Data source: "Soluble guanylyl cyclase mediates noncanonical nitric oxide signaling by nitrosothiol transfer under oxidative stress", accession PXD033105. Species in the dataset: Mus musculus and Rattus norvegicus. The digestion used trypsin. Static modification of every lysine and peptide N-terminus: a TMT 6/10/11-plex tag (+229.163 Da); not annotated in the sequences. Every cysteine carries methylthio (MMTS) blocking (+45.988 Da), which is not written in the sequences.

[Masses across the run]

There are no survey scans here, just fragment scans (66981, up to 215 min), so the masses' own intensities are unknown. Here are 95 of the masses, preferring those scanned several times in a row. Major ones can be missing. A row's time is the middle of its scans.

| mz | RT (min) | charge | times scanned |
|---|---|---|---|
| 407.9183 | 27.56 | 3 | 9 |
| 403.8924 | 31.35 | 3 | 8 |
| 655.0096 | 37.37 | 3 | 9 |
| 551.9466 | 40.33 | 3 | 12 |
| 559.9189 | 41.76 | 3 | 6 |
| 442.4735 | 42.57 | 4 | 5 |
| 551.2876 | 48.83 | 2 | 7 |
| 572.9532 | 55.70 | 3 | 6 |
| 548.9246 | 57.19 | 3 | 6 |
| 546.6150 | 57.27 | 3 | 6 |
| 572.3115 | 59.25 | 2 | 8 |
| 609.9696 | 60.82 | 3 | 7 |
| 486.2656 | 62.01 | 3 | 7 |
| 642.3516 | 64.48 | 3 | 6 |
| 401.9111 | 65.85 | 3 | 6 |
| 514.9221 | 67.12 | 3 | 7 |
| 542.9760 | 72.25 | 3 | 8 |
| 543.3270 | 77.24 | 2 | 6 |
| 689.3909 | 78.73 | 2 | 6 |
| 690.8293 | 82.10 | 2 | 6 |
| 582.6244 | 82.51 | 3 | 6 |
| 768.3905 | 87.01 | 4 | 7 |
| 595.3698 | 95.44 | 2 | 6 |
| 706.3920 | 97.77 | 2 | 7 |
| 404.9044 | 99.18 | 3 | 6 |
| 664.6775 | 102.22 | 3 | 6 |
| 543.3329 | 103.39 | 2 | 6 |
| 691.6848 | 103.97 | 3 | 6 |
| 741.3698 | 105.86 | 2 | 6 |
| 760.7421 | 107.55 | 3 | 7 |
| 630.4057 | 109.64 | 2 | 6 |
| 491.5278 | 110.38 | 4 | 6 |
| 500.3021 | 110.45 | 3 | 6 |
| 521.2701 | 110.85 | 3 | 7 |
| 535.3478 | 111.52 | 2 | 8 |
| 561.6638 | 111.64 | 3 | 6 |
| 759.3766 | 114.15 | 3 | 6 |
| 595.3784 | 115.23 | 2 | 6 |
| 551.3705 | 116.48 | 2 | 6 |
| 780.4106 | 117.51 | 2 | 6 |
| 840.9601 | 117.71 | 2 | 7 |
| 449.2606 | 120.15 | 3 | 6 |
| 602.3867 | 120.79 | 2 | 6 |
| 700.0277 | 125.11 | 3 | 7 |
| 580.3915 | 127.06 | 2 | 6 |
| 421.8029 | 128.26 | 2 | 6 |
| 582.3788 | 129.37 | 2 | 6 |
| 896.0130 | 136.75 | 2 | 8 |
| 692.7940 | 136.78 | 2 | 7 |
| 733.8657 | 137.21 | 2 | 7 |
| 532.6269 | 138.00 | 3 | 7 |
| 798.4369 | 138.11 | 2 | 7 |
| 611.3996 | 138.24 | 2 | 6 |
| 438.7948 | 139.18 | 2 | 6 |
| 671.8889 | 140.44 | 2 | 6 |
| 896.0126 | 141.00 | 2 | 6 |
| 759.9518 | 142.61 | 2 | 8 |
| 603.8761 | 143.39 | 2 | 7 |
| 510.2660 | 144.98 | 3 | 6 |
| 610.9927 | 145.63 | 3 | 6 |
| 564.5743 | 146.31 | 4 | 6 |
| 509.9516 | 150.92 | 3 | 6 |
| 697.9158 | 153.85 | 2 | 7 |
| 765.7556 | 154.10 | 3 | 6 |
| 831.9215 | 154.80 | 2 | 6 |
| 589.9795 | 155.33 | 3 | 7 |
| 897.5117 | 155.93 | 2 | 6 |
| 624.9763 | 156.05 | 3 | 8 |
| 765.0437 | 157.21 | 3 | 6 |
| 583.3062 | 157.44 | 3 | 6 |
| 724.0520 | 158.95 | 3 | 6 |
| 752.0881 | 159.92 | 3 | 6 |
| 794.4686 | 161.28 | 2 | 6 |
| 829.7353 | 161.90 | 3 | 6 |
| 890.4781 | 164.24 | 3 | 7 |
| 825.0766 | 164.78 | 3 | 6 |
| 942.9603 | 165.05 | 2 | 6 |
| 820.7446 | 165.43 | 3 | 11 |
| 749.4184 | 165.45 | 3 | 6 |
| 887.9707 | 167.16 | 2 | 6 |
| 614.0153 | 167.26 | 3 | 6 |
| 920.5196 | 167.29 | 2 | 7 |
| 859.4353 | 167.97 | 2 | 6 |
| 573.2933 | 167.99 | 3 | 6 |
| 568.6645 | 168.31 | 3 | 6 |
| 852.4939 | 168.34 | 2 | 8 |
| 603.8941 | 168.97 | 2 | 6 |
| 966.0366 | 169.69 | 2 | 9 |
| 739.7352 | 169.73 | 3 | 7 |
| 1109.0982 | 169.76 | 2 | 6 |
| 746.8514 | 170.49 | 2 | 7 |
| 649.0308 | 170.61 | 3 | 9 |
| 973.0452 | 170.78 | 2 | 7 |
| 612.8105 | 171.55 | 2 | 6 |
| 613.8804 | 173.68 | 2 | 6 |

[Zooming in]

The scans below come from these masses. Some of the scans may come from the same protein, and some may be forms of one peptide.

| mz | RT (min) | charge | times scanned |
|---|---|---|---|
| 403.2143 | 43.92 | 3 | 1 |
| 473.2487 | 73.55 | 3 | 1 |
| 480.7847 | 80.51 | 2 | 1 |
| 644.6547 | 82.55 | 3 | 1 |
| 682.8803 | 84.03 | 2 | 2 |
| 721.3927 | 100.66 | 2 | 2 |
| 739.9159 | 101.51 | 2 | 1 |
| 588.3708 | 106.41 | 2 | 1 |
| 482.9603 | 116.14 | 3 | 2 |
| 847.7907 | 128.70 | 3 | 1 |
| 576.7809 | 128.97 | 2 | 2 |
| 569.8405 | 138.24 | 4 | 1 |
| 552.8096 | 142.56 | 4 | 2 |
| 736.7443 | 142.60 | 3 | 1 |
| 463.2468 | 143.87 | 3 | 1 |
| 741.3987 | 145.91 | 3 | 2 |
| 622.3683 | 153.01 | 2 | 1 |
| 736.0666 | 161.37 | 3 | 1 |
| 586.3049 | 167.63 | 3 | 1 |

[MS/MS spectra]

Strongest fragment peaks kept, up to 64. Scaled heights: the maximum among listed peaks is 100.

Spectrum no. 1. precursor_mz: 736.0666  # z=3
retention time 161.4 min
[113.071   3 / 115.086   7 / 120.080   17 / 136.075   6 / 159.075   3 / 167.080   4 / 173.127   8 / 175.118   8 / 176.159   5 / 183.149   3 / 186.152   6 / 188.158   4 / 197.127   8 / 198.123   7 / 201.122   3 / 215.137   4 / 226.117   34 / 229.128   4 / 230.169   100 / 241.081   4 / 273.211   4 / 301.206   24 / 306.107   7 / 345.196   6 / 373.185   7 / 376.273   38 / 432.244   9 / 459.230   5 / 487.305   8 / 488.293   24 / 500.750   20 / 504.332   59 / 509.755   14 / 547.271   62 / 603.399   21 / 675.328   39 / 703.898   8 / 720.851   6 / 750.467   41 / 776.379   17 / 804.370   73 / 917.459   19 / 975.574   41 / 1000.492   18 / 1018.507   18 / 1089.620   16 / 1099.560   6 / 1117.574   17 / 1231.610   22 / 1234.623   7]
Sequence: AMDQEITVNPQFVQK, 99%
Annotation:
| m/z | ion |
|---|---|
| 120.080 | imm F |
| 173.127 | int(TV-CO) |
| 197.127 | int(IT-H2O) |
| 198.123 | int(PQ-CO) |
| 201.122 | int(TV) |
| 215.137 | int(IT) |
| 226.117 | int(PQ) |
| 230.169 | cleaved tag |
| 273.211 | a1 |
| 301.206 | b1 |
| 373.185 | int(PQF) |
| 376.273 | y1 |
| 432.244 | b2 |
| 487.305 | y2-NH3 |
| 488.293 | y6 2+ |
| 504.332 | y2 |
| 547.271 | b3 |
| 603.399 | y3 |
| 675.328 | b4 |
| 750.467 | y4 |
| 776.379 | a5 |
| 804.370 | b5 |
| 917.459 | b6 |
| 975.574 | y6 |
| 1000.492 | b7-H2O |
| 1018.507 | b7 |
| 1089.620 | y7 |
| 1099.560 | b8-H2O |
| 1117.574 | b8 |
| 1231.610 | b9 |

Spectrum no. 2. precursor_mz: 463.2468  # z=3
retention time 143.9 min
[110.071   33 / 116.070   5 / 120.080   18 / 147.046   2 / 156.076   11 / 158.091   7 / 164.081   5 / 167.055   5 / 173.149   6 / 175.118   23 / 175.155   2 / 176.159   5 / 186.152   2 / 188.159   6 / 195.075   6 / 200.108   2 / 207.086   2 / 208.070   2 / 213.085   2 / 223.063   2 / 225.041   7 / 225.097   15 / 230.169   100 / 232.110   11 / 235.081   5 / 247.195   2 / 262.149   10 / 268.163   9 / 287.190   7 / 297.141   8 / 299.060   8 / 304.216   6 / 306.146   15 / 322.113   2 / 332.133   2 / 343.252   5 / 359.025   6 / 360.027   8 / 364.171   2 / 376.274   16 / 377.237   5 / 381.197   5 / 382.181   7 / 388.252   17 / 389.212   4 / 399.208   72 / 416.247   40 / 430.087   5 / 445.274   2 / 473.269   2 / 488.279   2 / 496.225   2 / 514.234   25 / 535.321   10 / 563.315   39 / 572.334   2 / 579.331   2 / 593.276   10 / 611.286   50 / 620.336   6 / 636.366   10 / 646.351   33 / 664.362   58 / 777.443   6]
Sequence: WFTIPDHSR, 99%
Annotation:
| m/z | ion |
|---|---|
| 110.071 | imm H |
| 120.080 | imm F |
| 158.091 | y1-NH3 |
| 175.118 | y1 |
| 200.108 | y3 2+ |
| 207.086 | int(HS-H2O) |
| 213.085 | int(PD) |
| 225.097 | int(HS) |
| 230.169 | cleaved tag |
| 262.149 | y2 |
| 297.141 | y5-H2O 2+ |
| 306.146 | y5 2+ |
| 381.197 | y3-H2O |
| 382.181 | y3-NH3 |
| 388.252 | a1 |
| 399.208 | y3 |
| 416.247 | b1 |
| 496.225 | y4-H2O |
| 514.234 | y4 |
| 535.321 | a2 |
| 563.315 | b2 |
| 593.276 | y5-H2O |
| 611.286 | y5 |
| 636.366 | a3 |
| 646.351 | b3-H2O |
| 664.362 | b3 |
| 777.443 | b4 |

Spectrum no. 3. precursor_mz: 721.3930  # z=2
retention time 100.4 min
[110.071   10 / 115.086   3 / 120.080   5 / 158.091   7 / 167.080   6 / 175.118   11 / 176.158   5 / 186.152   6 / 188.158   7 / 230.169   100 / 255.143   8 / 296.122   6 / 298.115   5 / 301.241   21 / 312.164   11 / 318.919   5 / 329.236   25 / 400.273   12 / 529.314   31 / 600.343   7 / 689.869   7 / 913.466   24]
Sequence: VAEPSEASLGPR, 98%
Annotation:
| m/z | ion |
|---|---|
| 158.091 | y1-NH3 |
| 175.118 | y1 |
| 230.169 | cleaved tag |
| 255.143 | y2-NH3 |
| 301.241 | a1 |
| 312.164 | y3-NH3 |
| 329.236 | b1 |
| 400.273 | b2 |
| 529.314 | b3 |
| 600.343 | y6 |

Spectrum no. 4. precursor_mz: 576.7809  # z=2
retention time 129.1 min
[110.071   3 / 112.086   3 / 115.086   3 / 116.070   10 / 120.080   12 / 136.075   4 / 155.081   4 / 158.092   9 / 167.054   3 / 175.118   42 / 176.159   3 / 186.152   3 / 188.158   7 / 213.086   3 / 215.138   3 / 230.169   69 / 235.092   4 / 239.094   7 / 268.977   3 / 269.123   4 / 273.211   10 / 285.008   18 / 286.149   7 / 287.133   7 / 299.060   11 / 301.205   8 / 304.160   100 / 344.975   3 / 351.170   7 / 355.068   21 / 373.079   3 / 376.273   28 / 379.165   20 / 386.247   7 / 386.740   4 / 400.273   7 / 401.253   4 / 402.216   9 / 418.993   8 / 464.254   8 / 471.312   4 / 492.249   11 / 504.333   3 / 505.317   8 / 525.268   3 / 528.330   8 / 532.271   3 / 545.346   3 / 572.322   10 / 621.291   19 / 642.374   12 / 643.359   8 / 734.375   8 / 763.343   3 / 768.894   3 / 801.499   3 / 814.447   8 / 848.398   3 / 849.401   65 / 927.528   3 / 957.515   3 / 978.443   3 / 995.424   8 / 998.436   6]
Sequence: CIELDER, 98%
Annotation:
| m/z | ion |
|---|---|
| 112.086 | imm R-NH3 |
| 158.092 | y1-NH3 |
| 175.118 | y1 |
| 230.169 | cleaved tag |
| 286.149 | y2-H2O |
| 287.133 | y2-NH3 |
| 304.160 | y2 |
| 351.170 | a1 |
| 379.165 | b1 |
| 464.254 | a2 |
| 492.249 | b2 |
| 532.271 | y4 |
| 621.291 | b3 |
| 734.375 | b4 |
| 849.401 | b5 |
| 978.443 | b6 |

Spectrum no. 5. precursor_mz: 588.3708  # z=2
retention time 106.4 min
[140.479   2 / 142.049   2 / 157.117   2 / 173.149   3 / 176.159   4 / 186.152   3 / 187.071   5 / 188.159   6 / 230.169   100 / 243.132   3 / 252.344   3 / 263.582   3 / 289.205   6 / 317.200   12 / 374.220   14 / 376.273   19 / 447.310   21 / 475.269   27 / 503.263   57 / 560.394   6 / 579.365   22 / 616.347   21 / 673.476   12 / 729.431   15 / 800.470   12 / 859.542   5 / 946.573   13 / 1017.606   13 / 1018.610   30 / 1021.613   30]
Sequence: SGELLAK, 99%
Annotation:
| m/z | ion |
|---|---|
| 187.071 | int(GE) |
| 230.169 | cleaved tag |
| 243.132 | int(EL) |
| 289.205 | a1 |
| 317.200 | b1 |
| 374.220 | b2 |
| 376.273 | y1 |
| 447.310 | y2 |
| 475.269 | a3 |
| 503.263 | b3 |
| 560.394 | y3 |
| 579.365 | precursor-H2O 2+ |
| 616.347 | b4 |
| 673.476 | y4 |
| 729.431 | b5 |
| 800.470 | b6 |
| 859.542 | y6 |

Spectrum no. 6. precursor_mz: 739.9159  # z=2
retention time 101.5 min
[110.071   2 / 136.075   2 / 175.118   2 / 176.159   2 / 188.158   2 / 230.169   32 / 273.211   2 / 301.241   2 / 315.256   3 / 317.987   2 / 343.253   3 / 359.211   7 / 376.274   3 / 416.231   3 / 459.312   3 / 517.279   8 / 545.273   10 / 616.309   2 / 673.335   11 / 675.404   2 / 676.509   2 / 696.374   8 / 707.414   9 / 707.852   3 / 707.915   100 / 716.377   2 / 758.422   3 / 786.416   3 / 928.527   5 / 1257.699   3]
Sequence: EGEAGIAVM[+15.9949]K, 99%
Annotation:
| m/z | ion |
|---|---|
| 230.169 | cleaved tag |
| 359.211 | b1 |
| 376.274 | y1 |
| 416.231 | b2 |
| 459.312 | y2-CH4SO |
| 517.279 | a3 |
| 545.273 | b3 |
| 616.309 | b4 |
| 673.335 | b5 |
| 675.404 | y4-H2O |
| 707.915 | precursor-CH4SO 2+ |
| 758.422 | a6 |
| 786.416 | b6 |

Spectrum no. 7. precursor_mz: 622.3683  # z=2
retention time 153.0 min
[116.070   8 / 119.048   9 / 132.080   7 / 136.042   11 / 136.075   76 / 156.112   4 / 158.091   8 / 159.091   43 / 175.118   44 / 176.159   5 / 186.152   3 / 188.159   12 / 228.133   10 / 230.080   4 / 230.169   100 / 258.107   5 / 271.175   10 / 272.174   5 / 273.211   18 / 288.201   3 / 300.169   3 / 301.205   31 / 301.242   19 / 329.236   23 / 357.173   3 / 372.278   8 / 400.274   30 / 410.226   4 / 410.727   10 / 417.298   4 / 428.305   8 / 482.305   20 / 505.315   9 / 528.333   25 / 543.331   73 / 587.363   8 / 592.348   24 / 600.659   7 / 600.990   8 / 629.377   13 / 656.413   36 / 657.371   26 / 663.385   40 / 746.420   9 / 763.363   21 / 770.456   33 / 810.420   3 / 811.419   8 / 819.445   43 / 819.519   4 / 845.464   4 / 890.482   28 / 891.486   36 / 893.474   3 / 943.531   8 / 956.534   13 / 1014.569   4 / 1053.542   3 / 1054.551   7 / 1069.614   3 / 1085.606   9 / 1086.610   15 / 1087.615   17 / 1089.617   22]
Sequence: AVQELWLR, 99%
Annotation:
| m/z | ion |
|---|---|
| 158.091 | y1-NH3 |
| 159.091 | imm W |
| 175.118 | y1 |
| 230.169 | cleaved tag |
| 271.175 | y2-NH3 |
| 273.211 | a1 |
| 288.201 | y2 |
| 301.205 | b1 |
| 357.173 | int(VQE) |
| 372.278 | a2 |
| 400.274 | b2 |
| 528.333 | b3 |
| 587.363 | y4 |
| 629.377 | a4 |
| 657.371 | b4 |
| 770.456 | b5 |
| 943.531 | y7 |
| 956.534 | b6 |
| 1069.614 | b7 |

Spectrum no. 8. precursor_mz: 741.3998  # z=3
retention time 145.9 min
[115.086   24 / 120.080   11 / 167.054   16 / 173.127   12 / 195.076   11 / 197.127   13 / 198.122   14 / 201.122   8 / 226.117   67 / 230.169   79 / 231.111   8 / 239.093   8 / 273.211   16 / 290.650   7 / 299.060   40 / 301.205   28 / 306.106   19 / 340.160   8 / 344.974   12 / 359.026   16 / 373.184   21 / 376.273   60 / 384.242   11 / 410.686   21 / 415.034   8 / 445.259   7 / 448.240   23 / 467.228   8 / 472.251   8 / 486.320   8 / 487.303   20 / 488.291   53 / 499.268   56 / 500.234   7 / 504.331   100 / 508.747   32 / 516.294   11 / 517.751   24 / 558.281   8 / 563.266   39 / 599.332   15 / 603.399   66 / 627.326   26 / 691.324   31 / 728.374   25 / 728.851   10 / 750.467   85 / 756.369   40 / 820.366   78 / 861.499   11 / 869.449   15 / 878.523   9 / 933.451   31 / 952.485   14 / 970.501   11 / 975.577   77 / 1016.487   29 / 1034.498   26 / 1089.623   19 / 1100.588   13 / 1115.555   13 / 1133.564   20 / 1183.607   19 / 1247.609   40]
Compared with scan 1, the neutral mass is about 16.00 Da heavier. Recurring here: that scan's b1, y1, y2, y3, y4, y6, y6 2+ and y7. Shifted by that mass: that scan's b2 to 448.240, b3 to 563.266, b4 to 691.324, b5 to 820.366, b6 to 933.451.
Sequence: AM[+15.9949]DQEITVNPQFVQK, 99%
Annotation:
| m/z | ion |
|---|---|
| 120.080 | imm F |
| 173.127 | int(TV-CO) |
| 198.122 | int(PQ-CO) |
| 201.122 | int(TV) |
| 226.117 | int(PQ) |
| 230.169 | cleaved tag |
| 273.211 | a1 |
| 301.205 | b1 |
| 340.160 | int(NPQ) |
| 373.184 | int(PQF) |
| 376.273 | y1 |
| 384.242 | b2-CH4SO |
| 448.240 | b2 |
| 472.251 | int(PQFV) |
| 486.320 | y2-H2O |
| 487.303 | y2-NH3 |
| 488.291 | y6 2+ |
| 499.268 | b3-CH4SO |
| 504.331 | y2 |
| 563.266 | b3 |
| 603.399 | y3 |
| 627.326 | b4-CH4SO |
| 691.324 | b4 |
| 750.467 | y4 |
| 756.369 | b5-CH4SO |
| 820.366 | b5 |
| 861.499 | y5-NH3 |
| 869.449 | b6-CH4SO |
| 878.523 | y5 |
| 933.451 | b6 |
| 952.485 | y14-H2O 2+ |
| 970.501 | b7-CH4SO |
| 975.577 | y6 |
| 1016.487 | b7-H2O |
| 1034.498 | b7 |
| 1089.623 | y7 |
| 1115.555 | b8-H2O |
| 1133.564 | b8 |
| 1183.607 | b9-CH4SO |
| 1247.609 | b9 |

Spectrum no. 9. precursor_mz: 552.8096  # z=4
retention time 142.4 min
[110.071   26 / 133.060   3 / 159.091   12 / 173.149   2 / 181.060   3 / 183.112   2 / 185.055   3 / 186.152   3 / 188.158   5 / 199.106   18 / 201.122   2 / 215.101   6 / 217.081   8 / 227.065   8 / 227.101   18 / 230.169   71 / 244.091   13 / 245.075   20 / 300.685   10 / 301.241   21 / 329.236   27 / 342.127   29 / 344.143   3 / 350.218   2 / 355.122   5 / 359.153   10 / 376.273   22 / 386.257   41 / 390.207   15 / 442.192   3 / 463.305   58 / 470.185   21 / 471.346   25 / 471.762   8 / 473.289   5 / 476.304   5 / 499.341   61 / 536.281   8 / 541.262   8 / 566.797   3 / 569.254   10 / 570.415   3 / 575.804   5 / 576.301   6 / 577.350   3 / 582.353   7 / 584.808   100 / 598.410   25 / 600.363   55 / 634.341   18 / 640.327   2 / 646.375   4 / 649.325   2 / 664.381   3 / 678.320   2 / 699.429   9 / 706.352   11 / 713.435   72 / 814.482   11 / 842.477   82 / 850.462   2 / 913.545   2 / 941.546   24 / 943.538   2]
Sequence: VGLVDEVVPEDQVHSK, 99%
Annotation:
| m/z | ion |
|---|---|
| 110.071 | imm H |
| 199.106 | int(PE-CO) |
| 215.101 | int(VD) |
| 217.081 | int(DE-CO) |
| 227.065 | int(DE-H2O) |
| 227.101 | int(PE) |
| 230.169 | cleaved tag |
| 244.091 | int(DQ) |
| 245.075 | int(DE) |
| 300.685 | y3 2+ |
| 301.241 | a1 |
| 329.236 | b1 |
| 342.127 | int(PED) |
| 344.143 | int(VDE) |
| 350.218 | y4 2+ |
| 376.273 | y1 |
| 386.257 | b2 |
| 390.207 | y8 3+ |
| 463.305 | y2 |
| 470.185 | int(PEDQ) |
| 471.346 | a3 |
| 471.762 | y6 2+ |
| 499.341 | b3 |
| 536.281 | y7 2+ |
| 569.254 | int(PEDQV) |
| 570.415 | a4 |
| 575.804 | y8-H2O 2+ |
| 576.301 | y8-H2O 2+ M+1 |
| 582.353 | y3-H2O |
| 584.808 | y8 2+ |
| 598.410 | b4 |
| 600.363 | y3 |
| 634.341 | y9 2+ |
| 699.429 | y4 |
| 713.435 | b5 |
| 814.482 | a6 |
| 842.477 | b6 |
| 913.545 | a7 |
| 941.546 | b7 |

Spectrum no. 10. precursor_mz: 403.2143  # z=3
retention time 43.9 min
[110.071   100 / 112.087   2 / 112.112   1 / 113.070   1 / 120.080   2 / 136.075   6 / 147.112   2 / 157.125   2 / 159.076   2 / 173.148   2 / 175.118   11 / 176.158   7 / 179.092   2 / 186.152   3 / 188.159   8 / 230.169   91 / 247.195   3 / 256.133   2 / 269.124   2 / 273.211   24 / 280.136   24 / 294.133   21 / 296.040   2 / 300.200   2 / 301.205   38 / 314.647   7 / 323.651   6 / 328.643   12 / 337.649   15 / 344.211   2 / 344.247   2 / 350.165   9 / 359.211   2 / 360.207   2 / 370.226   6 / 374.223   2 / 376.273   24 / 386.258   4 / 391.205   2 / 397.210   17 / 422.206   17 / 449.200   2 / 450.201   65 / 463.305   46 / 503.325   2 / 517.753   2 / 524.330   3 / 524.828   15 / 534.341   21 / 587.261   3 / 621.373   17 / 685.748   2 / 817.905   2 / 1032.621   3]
Sequence: ACHSASK, 90%
Annotation:
| m/z | ion |
|---|---|
| 110.071 | imm H |
| 159.076 | int(SA) |
| 230.169 | cleaved tag |
| 273.211 | a1 |
| 294.133 | b3 2+ |
| 301.205 | b1 |
| 328.643 | b4-H2O 2+ |
| 337.649 | b4 2+ |
| 376.273 | y1 |
| 397.210 | precursor-H2O 3+ |
| 422.206 | a2 |
| 450.201 | b2 |
| 463.305 | y2 |
| 534.341 | y3 |
| 587.261 | b3 |
| 621.373 | y4 |

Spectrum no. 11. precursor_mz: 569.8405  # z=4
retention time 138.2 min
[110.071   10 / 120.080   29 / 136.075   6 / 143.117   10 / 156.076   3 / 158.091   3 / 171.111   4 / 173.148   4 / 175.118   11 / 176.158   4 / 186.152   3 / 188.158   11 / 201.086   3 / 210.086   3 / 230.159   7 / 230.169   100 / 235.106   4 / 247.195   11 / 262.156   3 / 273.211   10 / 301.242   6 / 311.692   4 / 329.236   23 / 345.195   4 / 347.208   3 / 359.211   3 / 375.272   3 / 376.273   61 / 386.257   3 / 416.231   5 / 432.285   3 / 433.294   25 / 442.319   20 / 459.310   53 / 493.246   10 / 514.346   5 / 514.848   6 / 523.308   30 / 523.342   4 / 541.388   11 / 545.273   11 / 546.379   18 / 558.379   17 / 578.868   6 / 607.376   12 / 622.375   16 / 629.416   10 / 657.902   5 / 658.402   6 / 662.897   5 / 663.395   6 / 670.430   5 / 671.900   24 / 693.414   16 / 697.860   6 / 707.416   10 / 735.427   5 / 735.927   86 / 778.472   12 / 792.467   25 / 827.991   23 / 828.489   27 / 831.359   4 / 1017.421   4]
Sequence: VLVEKEGEAGIAVM[+15.9949]K, 99%
Annotation:
| m/z | ion |
|---|---|
| 143.117 | int(GI-CO) |
| 171.111 | int(GI) |
| 201.086 | int(EA) |
| 230.159 | y2-CH4SO 2+ |
| 230.169 | cleaved tag |
| 262.156 | y2 2+ |
| 301.242 | a1 |
| 311.692 | y3 2+ |
| 329.236 | b1 |
| 347.208 | y4 2+ |
| 376.273 | y1 |
| 442.319 | b2 |
| 459.310 | y2-CH4SO |
| 514.346 | b5 2+ |
| 514.848 | b5 2+ M+1 |
| 523.308 | y2 |
| 541.388 | b3 |
| 558.379 | y3-CH4SO |
| 578.868 | b6 2+ |
| 607.376 | b7 2+ |
| 622.375 | y3 |
| 629.416 | y4-CH4SO |
| 662.897 | b8-H2O 2+ |
| 663.395 | b8-H2O 2+ M+1 |
| 670.430 | b4 |
| 671.900 | b8 2+ |
| 693.414 | y4 |
| 707.416 | b9 2+ |
| 735.927 | b10 2+ |
| 792.467 | b11 2+ |
| 827.991 | b12 2+ |
| 828.489 | b12 2+ M+1 |

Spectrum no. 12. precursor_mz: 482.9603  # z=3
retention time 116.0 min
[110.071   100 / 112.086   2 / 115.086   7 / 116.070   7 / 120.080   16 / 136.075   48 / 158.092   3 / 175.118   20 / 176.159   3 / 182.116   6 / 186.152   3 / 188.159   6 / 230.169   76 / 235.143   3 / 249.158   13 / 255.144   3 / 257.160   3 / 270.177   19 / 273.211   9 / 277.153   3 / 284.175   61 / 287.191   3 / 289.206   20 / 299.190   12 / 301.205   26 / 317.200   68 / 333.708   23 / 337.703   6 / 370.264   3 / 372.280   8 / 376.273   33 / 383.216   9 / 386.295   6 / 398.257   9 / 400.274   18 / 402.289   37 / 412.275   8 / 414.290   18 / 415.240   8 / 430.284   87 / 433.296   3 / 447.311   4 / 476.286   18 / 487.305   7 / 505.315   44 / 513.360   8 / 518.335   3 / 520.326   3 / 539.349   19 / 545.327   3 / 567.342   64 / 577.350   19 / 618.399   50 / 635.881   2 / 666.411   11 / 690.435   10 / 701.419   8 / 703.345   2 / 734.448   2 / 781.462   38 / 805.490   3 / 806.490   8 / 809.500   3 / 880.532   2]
Sequence: SLHVYLEK, 99%
Annotation:
| m/z | ion |
|---|---|
| 110.071 | imm H |
| 136.075 | imm Y |
| 230.169 | cleaved tag |
| 249.158 | int(YL-CO) |
| 277.153 | int(YL) |
| 284.175 | b3 2+ |
| 289.206 | a1 |
| 317.200 | b1 |
| 333.708 | b4 2+ |
| 376.273 | y1 |
| 402.289 | a2 |
| 412.275 | b2-H2O |
| 415.240 | b5 2+ |
| 430.284 | b2 |
| 487.305 | y2-H2O |
| 505.315 | y2 |
| 539.349 | a3 |
| 567.342 | b3 |
| 618.399 | y3 |
| 666.411 | b4 |
| 781.462 | y4 |
| 880.532 | y5 |

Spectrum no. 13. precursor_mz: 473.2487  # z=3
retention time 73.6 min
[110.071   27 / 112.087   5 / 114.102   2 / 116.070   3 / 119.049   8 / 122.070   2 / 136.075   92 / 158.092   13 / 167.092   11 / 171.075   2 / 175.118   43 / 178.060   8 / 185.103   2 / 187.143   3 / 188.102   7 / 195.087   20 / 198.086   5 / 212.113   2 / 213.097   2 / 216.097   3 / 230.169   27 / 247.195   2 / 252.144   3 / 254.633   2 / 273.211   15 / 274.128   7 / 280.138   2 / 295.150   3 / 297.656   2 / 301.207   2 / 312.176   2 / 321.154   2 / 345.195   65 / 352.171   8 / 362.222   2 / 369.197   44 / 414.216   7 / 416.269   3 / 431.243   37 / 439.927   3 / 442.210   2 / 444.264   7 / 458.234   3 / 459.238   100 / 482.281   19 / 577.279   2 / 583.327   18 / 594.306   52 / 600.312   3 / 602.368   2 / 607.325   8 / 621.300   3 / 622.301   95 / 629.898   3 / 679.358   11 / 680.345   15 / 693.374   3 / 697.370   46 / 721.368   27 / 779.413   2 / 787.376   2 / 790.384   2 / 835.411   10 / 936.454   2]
Sequence: DNYVNTIGHR, 99%
Annotation:
| m/z | ion |
|---|---|
| 110.071 | imm H |
| 112.087 | imm R-NH3 |
| 136.075 | imm Y |
| 158.092 | y1-NH3 |
| 167.092 | int(GH-CO) |
| 175.118 | y1 |
| 185.103 | y3 2+ |
| 188.102 | int(NT-CO) |
| 195.087 | int(GH) |
| 198.086 | int(NT-H2O) |
| 216.097 | int(NT) |
| 230.169 | cleaved tag |
| 295.150 | y2-NH3 |
| 312.176 | y2 |
| 345.195 | b1 |
| 352.171 | y3-NH3 |
| 369.197 | y3 |
| 431.243 | a2 |
| 442.210 | b2-NH3 |
| 459.238 | b2 |
| 482.281 | y4 |
| 583.327 | y5 |
| 594.306 | a3 |
| 622.301 | b3 |
| 679.358 | y6-H2O |
| 680.345 | y6-NH3 |
| 693.374 | a4 |
| 697.370 | y6 |
| 721.368 | b4 |
| 779.413 | y7-NH3 |
| 835.411 | b5 |
| 936.454 | b6 |

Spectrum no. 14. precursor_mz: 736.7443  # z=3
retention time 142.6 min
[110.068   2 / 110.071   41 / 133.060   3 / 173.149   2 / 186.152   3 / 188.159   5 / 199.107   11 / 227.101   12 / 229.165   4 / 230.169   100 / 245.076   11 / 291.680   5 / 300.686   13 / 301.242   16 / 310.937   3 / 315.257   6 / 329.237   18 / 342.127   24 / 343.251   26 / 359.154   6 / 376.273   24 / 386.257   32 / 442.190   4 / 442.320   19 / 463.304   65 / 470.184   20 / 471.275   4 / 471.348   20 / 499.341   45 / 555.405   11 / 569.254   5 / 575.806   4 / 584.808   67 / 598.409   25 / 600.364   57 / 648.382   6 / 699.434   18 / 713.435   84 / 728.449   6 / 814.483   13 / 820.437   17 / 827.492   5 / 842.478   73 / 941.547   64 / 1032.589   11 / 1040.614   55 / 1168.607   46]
The same neutral mass as scan 9, at another charge and at about the same time. The peaks in common include scan 9's b6, b7, y1, y2, y3, y3 2+, y4 and y8 2+.
Sequence: VGLVDEVVPEDQVHSK, 99%
Annotation:
| m/z | ion |
|---|---|
| 110.071 | imm H |
| 199.107 | int(PE-CO) |
| 227.101 | int(PE) |
| 230.169 | cleaved tag |
| 245.076 | int(DE) |
| 291.680 | y3-H2O 2+ |
| 300.686 | y3 2+ |
| 301.242 | a1 |
| 329.237 | b1 |
| 342.127 | int(PED) |
| 376.273 | y1 |
| 386.257 | b2 |
| 463.304 | y2 |
| 470.184 | int(PEDQ) |
| 471.348 | a3 |
| 499.341 | b3 |
| 569.254 | int(PEDQV) |
| 575.806 | y8-H2O 2+ |
| 584.808 | y8 2+ |
| 598.409 | b4 |
| 600.364 | y3 |
| 699.434 | y4 |
| 713.435 | b5 |
| 814.483 | a6 |
| 827.492 | y5 |
| 842.478 | b6 |
| 941.547 | b7 |
| 1040.614 | b8 |
| 1168.607 | y8 |

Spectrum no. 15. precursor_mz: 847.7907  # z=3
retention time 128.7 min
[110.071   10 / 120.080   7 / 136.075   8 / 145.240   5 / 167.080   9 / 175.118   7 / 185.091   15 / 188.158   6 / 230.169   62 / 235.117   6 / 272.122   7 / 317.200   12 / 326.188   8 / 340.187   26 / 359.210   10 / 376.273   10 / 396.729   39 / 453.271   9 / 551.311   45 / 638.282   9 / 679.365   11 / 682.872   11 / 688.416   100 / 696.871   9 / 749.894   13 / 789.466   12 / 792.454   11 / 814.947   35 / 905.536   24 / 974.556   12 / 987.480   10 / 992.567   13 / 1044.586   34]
Sequence: SPHQLLSPSSFSPSATPSQK, 99%
Annotation:
| m/z | ion |
|---|---|
| 110.071 | imm H |
| 120.080 | imm F |
| 167.080 | int(SP-H2O) |
| 185.091 | int(SP) |
| 230.169 | cleaved tag |
| 235.117 | int(PH) |
| 272.122 | int(SPS) |
| 317.200 | b1 |
| 340.187 | b4 2+ |
| 376.273 | y1 |
| 396.729 | b5 2+ |
| 453.271 | b6 2+ |
| 551.311 | b3 |
| 679.365 | b4 |
| 688.416 | y4 |
| 696.871 | b11-H2O 2+ |
| 789.466 | y5 |
| 792.454 | b5 |
| 905.536 | b6 |
| 974.556 | b7-H2O |
| 992.567 | b7 |
| 1044.586 | y8 |

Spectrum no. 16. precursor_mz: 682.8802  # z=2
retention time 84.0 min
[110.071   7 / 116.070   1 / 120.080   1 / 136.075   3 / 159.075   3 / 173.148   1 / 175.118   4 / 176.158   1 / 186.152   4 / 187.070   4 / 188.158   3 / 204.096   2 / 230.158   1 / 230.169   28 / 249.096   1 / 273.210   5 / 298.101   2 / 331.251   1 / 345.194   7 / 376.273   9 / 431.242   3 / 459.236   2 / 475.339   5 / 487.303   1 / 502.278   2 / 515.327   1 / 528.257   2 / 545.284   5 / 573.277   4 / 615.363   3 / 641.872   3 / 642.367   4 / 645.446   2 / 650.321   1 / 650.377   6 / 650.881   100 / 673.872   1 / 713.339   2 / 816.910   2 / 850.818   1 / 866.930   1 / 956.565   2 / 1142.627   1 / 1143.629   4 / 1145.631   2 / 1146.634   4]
Sequence: DNNM[+15.9949]GLVK, 99%
Annotation:
| m/z | ion |
|---|---|
| 230.169 | cleaved tag |
| 345.194 | b1 |
| 376.273 | y1 |
| 431.242 | a2 |
| 459.236 | b2 |
| 475.339 | y2 |
| 545.284 | a3 |
| 573.277 | b3 |
| 645.446 | y4 |
| 650.881 | precursor-CH4SO 2+ |
| 673.872 | precursor-H2O 2+ |
| 713.339 | b5-CH4SO |
| 956.565 | y7-CH4SO |

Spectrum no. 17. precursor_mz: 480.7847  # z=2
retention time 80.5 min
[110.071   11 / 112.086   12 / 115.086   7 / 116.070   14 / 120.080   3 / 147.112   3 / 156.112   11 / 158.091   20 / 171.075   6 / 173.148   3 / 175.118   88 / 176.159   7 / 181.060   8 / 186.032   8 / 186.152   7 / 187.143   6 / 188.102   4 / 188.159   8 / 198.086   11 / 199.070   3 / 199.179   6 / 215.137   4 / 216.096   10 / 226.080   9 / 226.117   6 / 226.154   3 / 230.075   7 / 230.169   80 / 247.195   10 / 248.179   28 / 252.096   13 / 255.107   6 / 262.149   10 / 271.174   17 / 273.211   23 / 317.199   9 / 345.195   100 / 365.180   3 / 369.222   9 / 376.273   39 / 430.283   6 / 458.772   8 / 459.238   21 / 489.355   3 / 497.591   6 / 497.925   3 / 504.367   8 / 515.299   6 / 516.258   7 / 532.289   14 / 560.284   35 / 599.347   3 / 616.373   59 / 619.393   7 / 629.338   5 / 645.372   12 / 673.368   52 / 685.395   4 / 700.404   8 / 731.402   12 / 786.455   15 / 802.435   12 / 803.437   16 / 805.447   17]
Sequence: none found

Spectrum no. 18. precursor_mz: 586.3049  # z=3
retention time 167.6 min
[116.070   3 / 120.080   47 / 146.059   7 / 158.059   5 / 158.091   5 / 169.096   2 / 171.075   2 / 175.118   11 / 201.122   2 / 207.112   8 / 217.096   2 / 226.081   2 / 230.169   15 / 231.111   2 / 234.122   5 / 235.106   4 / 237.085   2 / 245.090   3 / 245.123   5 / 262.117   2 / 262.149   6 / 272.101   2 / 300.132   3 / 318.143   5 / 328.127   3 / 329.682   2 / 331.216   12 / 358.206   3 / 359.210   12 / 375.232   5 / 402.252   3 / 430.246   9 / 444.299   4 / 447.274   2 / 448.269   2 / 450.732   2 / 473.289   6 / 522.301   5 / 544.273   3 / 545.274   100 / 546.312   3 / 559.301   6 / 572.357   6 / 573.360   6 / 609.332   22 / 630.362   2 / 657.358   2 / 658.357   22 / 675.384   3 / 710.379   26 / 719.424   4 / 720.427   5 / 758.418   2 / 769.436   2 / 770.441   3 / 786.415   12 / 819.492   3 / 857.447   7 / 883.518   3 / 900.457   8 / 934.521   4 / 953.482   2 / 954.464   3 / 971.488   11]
Sequence: EADIQNFTSFISR, 99%
Annotation:
| m/z | ion |
|---|---|
| 120.080 | imm F |
| 158.091 | y1-NH3 |
| 175.118 | y1 |
| 201.122 | int(IS) |
| 207.112 | int(SF-CO) |
| 217.096 | int(SF-H2O) |
| 230.169 | cleaved tag |
| 234.122 | int(NF-CO) |
| 235.106 | int(SF) |
| 245.123 | y2-NH3 |
| 262.117 | int(NF) |
| 262.149 | y2 |
| 331.216 | a1 |
| 358.206 | y3-NH3 |
| 359.210 | b1 |
| 375.232 | y3 |
| 402.252 | a2 |
| 430.246 | b2 |
| 522.301 | y4 |
| 545.274 | b3 |
| 609.332 | y5 |
| 630.362 | a4 |
| 658.357 | b4 |
| 710.379 | y6 |
| 758.418 | a5 |
| 786.415 | b5 |
| 857.447 | y7 |
| 900.457 | b6 |
| 953.482 | y8-H2O |
| 954.464 | y8-NH3 |
| 971.488 | y8 |

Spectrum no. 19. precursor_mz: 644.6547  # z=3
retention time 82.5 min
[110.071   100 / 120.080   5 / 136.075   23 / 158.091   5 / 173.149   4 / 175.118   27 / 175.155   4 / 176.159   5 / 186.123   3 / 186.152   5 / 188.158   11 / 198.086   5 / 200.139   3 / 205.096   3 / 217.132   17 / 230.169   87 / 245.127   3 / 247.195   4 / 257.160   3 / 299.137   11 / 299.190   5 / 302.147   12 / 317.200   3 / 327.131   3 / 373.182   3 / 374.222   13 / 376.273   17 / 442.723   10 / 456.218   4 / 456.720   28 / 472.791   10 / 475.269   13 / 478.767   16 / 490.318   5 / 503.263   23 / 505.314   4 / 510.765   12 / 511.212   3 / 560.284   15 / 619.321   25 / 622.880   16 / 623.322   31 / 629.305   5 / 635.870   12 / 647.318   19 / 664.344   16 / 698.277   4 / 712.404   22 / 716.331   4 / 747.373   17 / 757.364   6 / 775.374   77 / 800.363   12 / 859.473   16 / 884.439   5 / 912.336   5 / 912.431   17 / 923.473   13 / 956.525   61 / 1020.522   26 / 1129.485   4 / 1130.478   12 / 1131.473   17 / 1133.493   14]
Sequence: SGEGSQHPFGAM[+15.9949]NIVR, 99%
Annotation:
| m/z | ion |
|---|---|
| 110.071 | imm H |
| 120.080 | imm F |
| 158.091 | y1-NH3 |
| 175.118 | y1 |
| 205.096 | int(FG) |
| 217.132 | int(PF-CO) |
| 230.169 | cleaved tag |
| 245.127 | int(PF) |
| 257.160 | y2-NH3 |
| 302.147 | int(PFG) |
| 317.200 | b1 |
| 373.182 | int(PFGA) |
| 374.222 | b2 |
| 456.720 | b7 2+ |
| 475.269 | a3 |
| 478.767 | y9-CH4SO 2+ |
| 503.263 | b3 |
| 510.765 | y9 2+ |
| 560.284 | b4 |
| 619.321 | a5 |
| 623.322 | precursor-CH4SO 3+ |
| 629.305 | b5-H2O |
| 647.318 | b5 |
| 712.404 | y7-CH4SO |
| 716.331 | b12 2+ |
| 757.364 | b6-H2O |
| 775.374 | b6 |
| 859.473 | y8-CH4SO |
| 884.439 | a7 |
| 912.431 | b7 |
| 923.473 | y8 |
| 956.525 | y9-CH4SO |
| 1020.522 | y9 |

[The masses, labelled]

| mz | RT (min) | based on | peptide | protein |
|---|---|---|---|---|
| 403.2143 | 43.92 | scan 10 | ACHSASK | Pola2 |
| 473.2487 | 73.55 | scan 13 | DNYVNTIGHR | Eci1 |
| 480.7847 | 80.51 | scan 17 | unlabelled | - |
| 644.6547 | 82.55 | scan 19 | SGEGSQHPFGAM[+15.9949]NIVR | Hikeshi |
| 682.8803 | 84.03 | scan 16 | DNNM[+15.9949]GLVK | Cops3 |
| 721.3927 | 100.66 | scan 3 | VAEPSEASLGPR | Txndc15 |
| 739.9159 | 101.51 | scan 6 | EGEAGIAVM[+15.9949]K | Eci1 |
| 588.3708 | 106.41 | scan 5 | SGELLAK | Cops3 |
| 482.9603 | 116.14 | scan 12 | SLHVYLEK | Eci1 |
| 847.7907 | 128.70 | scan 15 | SPHQLLSPSSFSPSATPSQK | Pola2 |
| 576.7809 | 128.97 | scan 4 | CIELDER | Cops3 |
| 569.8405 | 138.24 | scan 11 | VLVEKEGEAGIAVM[+15.9949]K | Eci1 |
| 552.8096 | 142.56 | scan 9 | VGLVDEVVPEDQVHSK | Eci1 |
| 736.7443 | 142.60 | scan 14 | VGLVDEVVPEDQVHSK | Eci1 |
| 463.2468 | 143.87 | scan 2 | WFTIPDHSR | Eci1 |
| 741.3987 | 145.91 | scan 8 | AM[+15.9949]DQEITVNPQFVQK | Cops3 |
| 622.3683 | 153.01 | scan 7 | AVQELWLR | Eci1 |
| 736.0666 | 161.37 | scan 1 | AMDQEITVNPQFVQK | Cops3 |
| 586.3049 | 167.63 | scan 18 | EADIQNFTSFISR | Eci1 |

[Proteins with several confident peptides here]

- Scans 1, 4, 5, 8 and 16: 4 peptides of COP9 signalosome complex subunit 3 (Cops3, Q68FW9, Rattus norvegicus). These scans cover residues 31-37, 289-296, 383-389 and 392-406 of its 423 residues.
- Scans 2, 6, 7, 9, 11, 12, 13, 14 and 18: 8 peptides of Enoyl-CoA delta isomerase 1, mitochondrial (Eci1, P23965, Rattus norvegicus). These scans cover residues 34-48, 114-121, 178-187, 207-222, 230-238, 258-270 and 276-283 of its 289 residues.
- Scans 10 and 15: 2 peptides of DNA polymerase alpha subunit B (Pola2, O89043, Rattus norvegicus). These scans cover residues 77-83 and 141-160 of its 600 residues.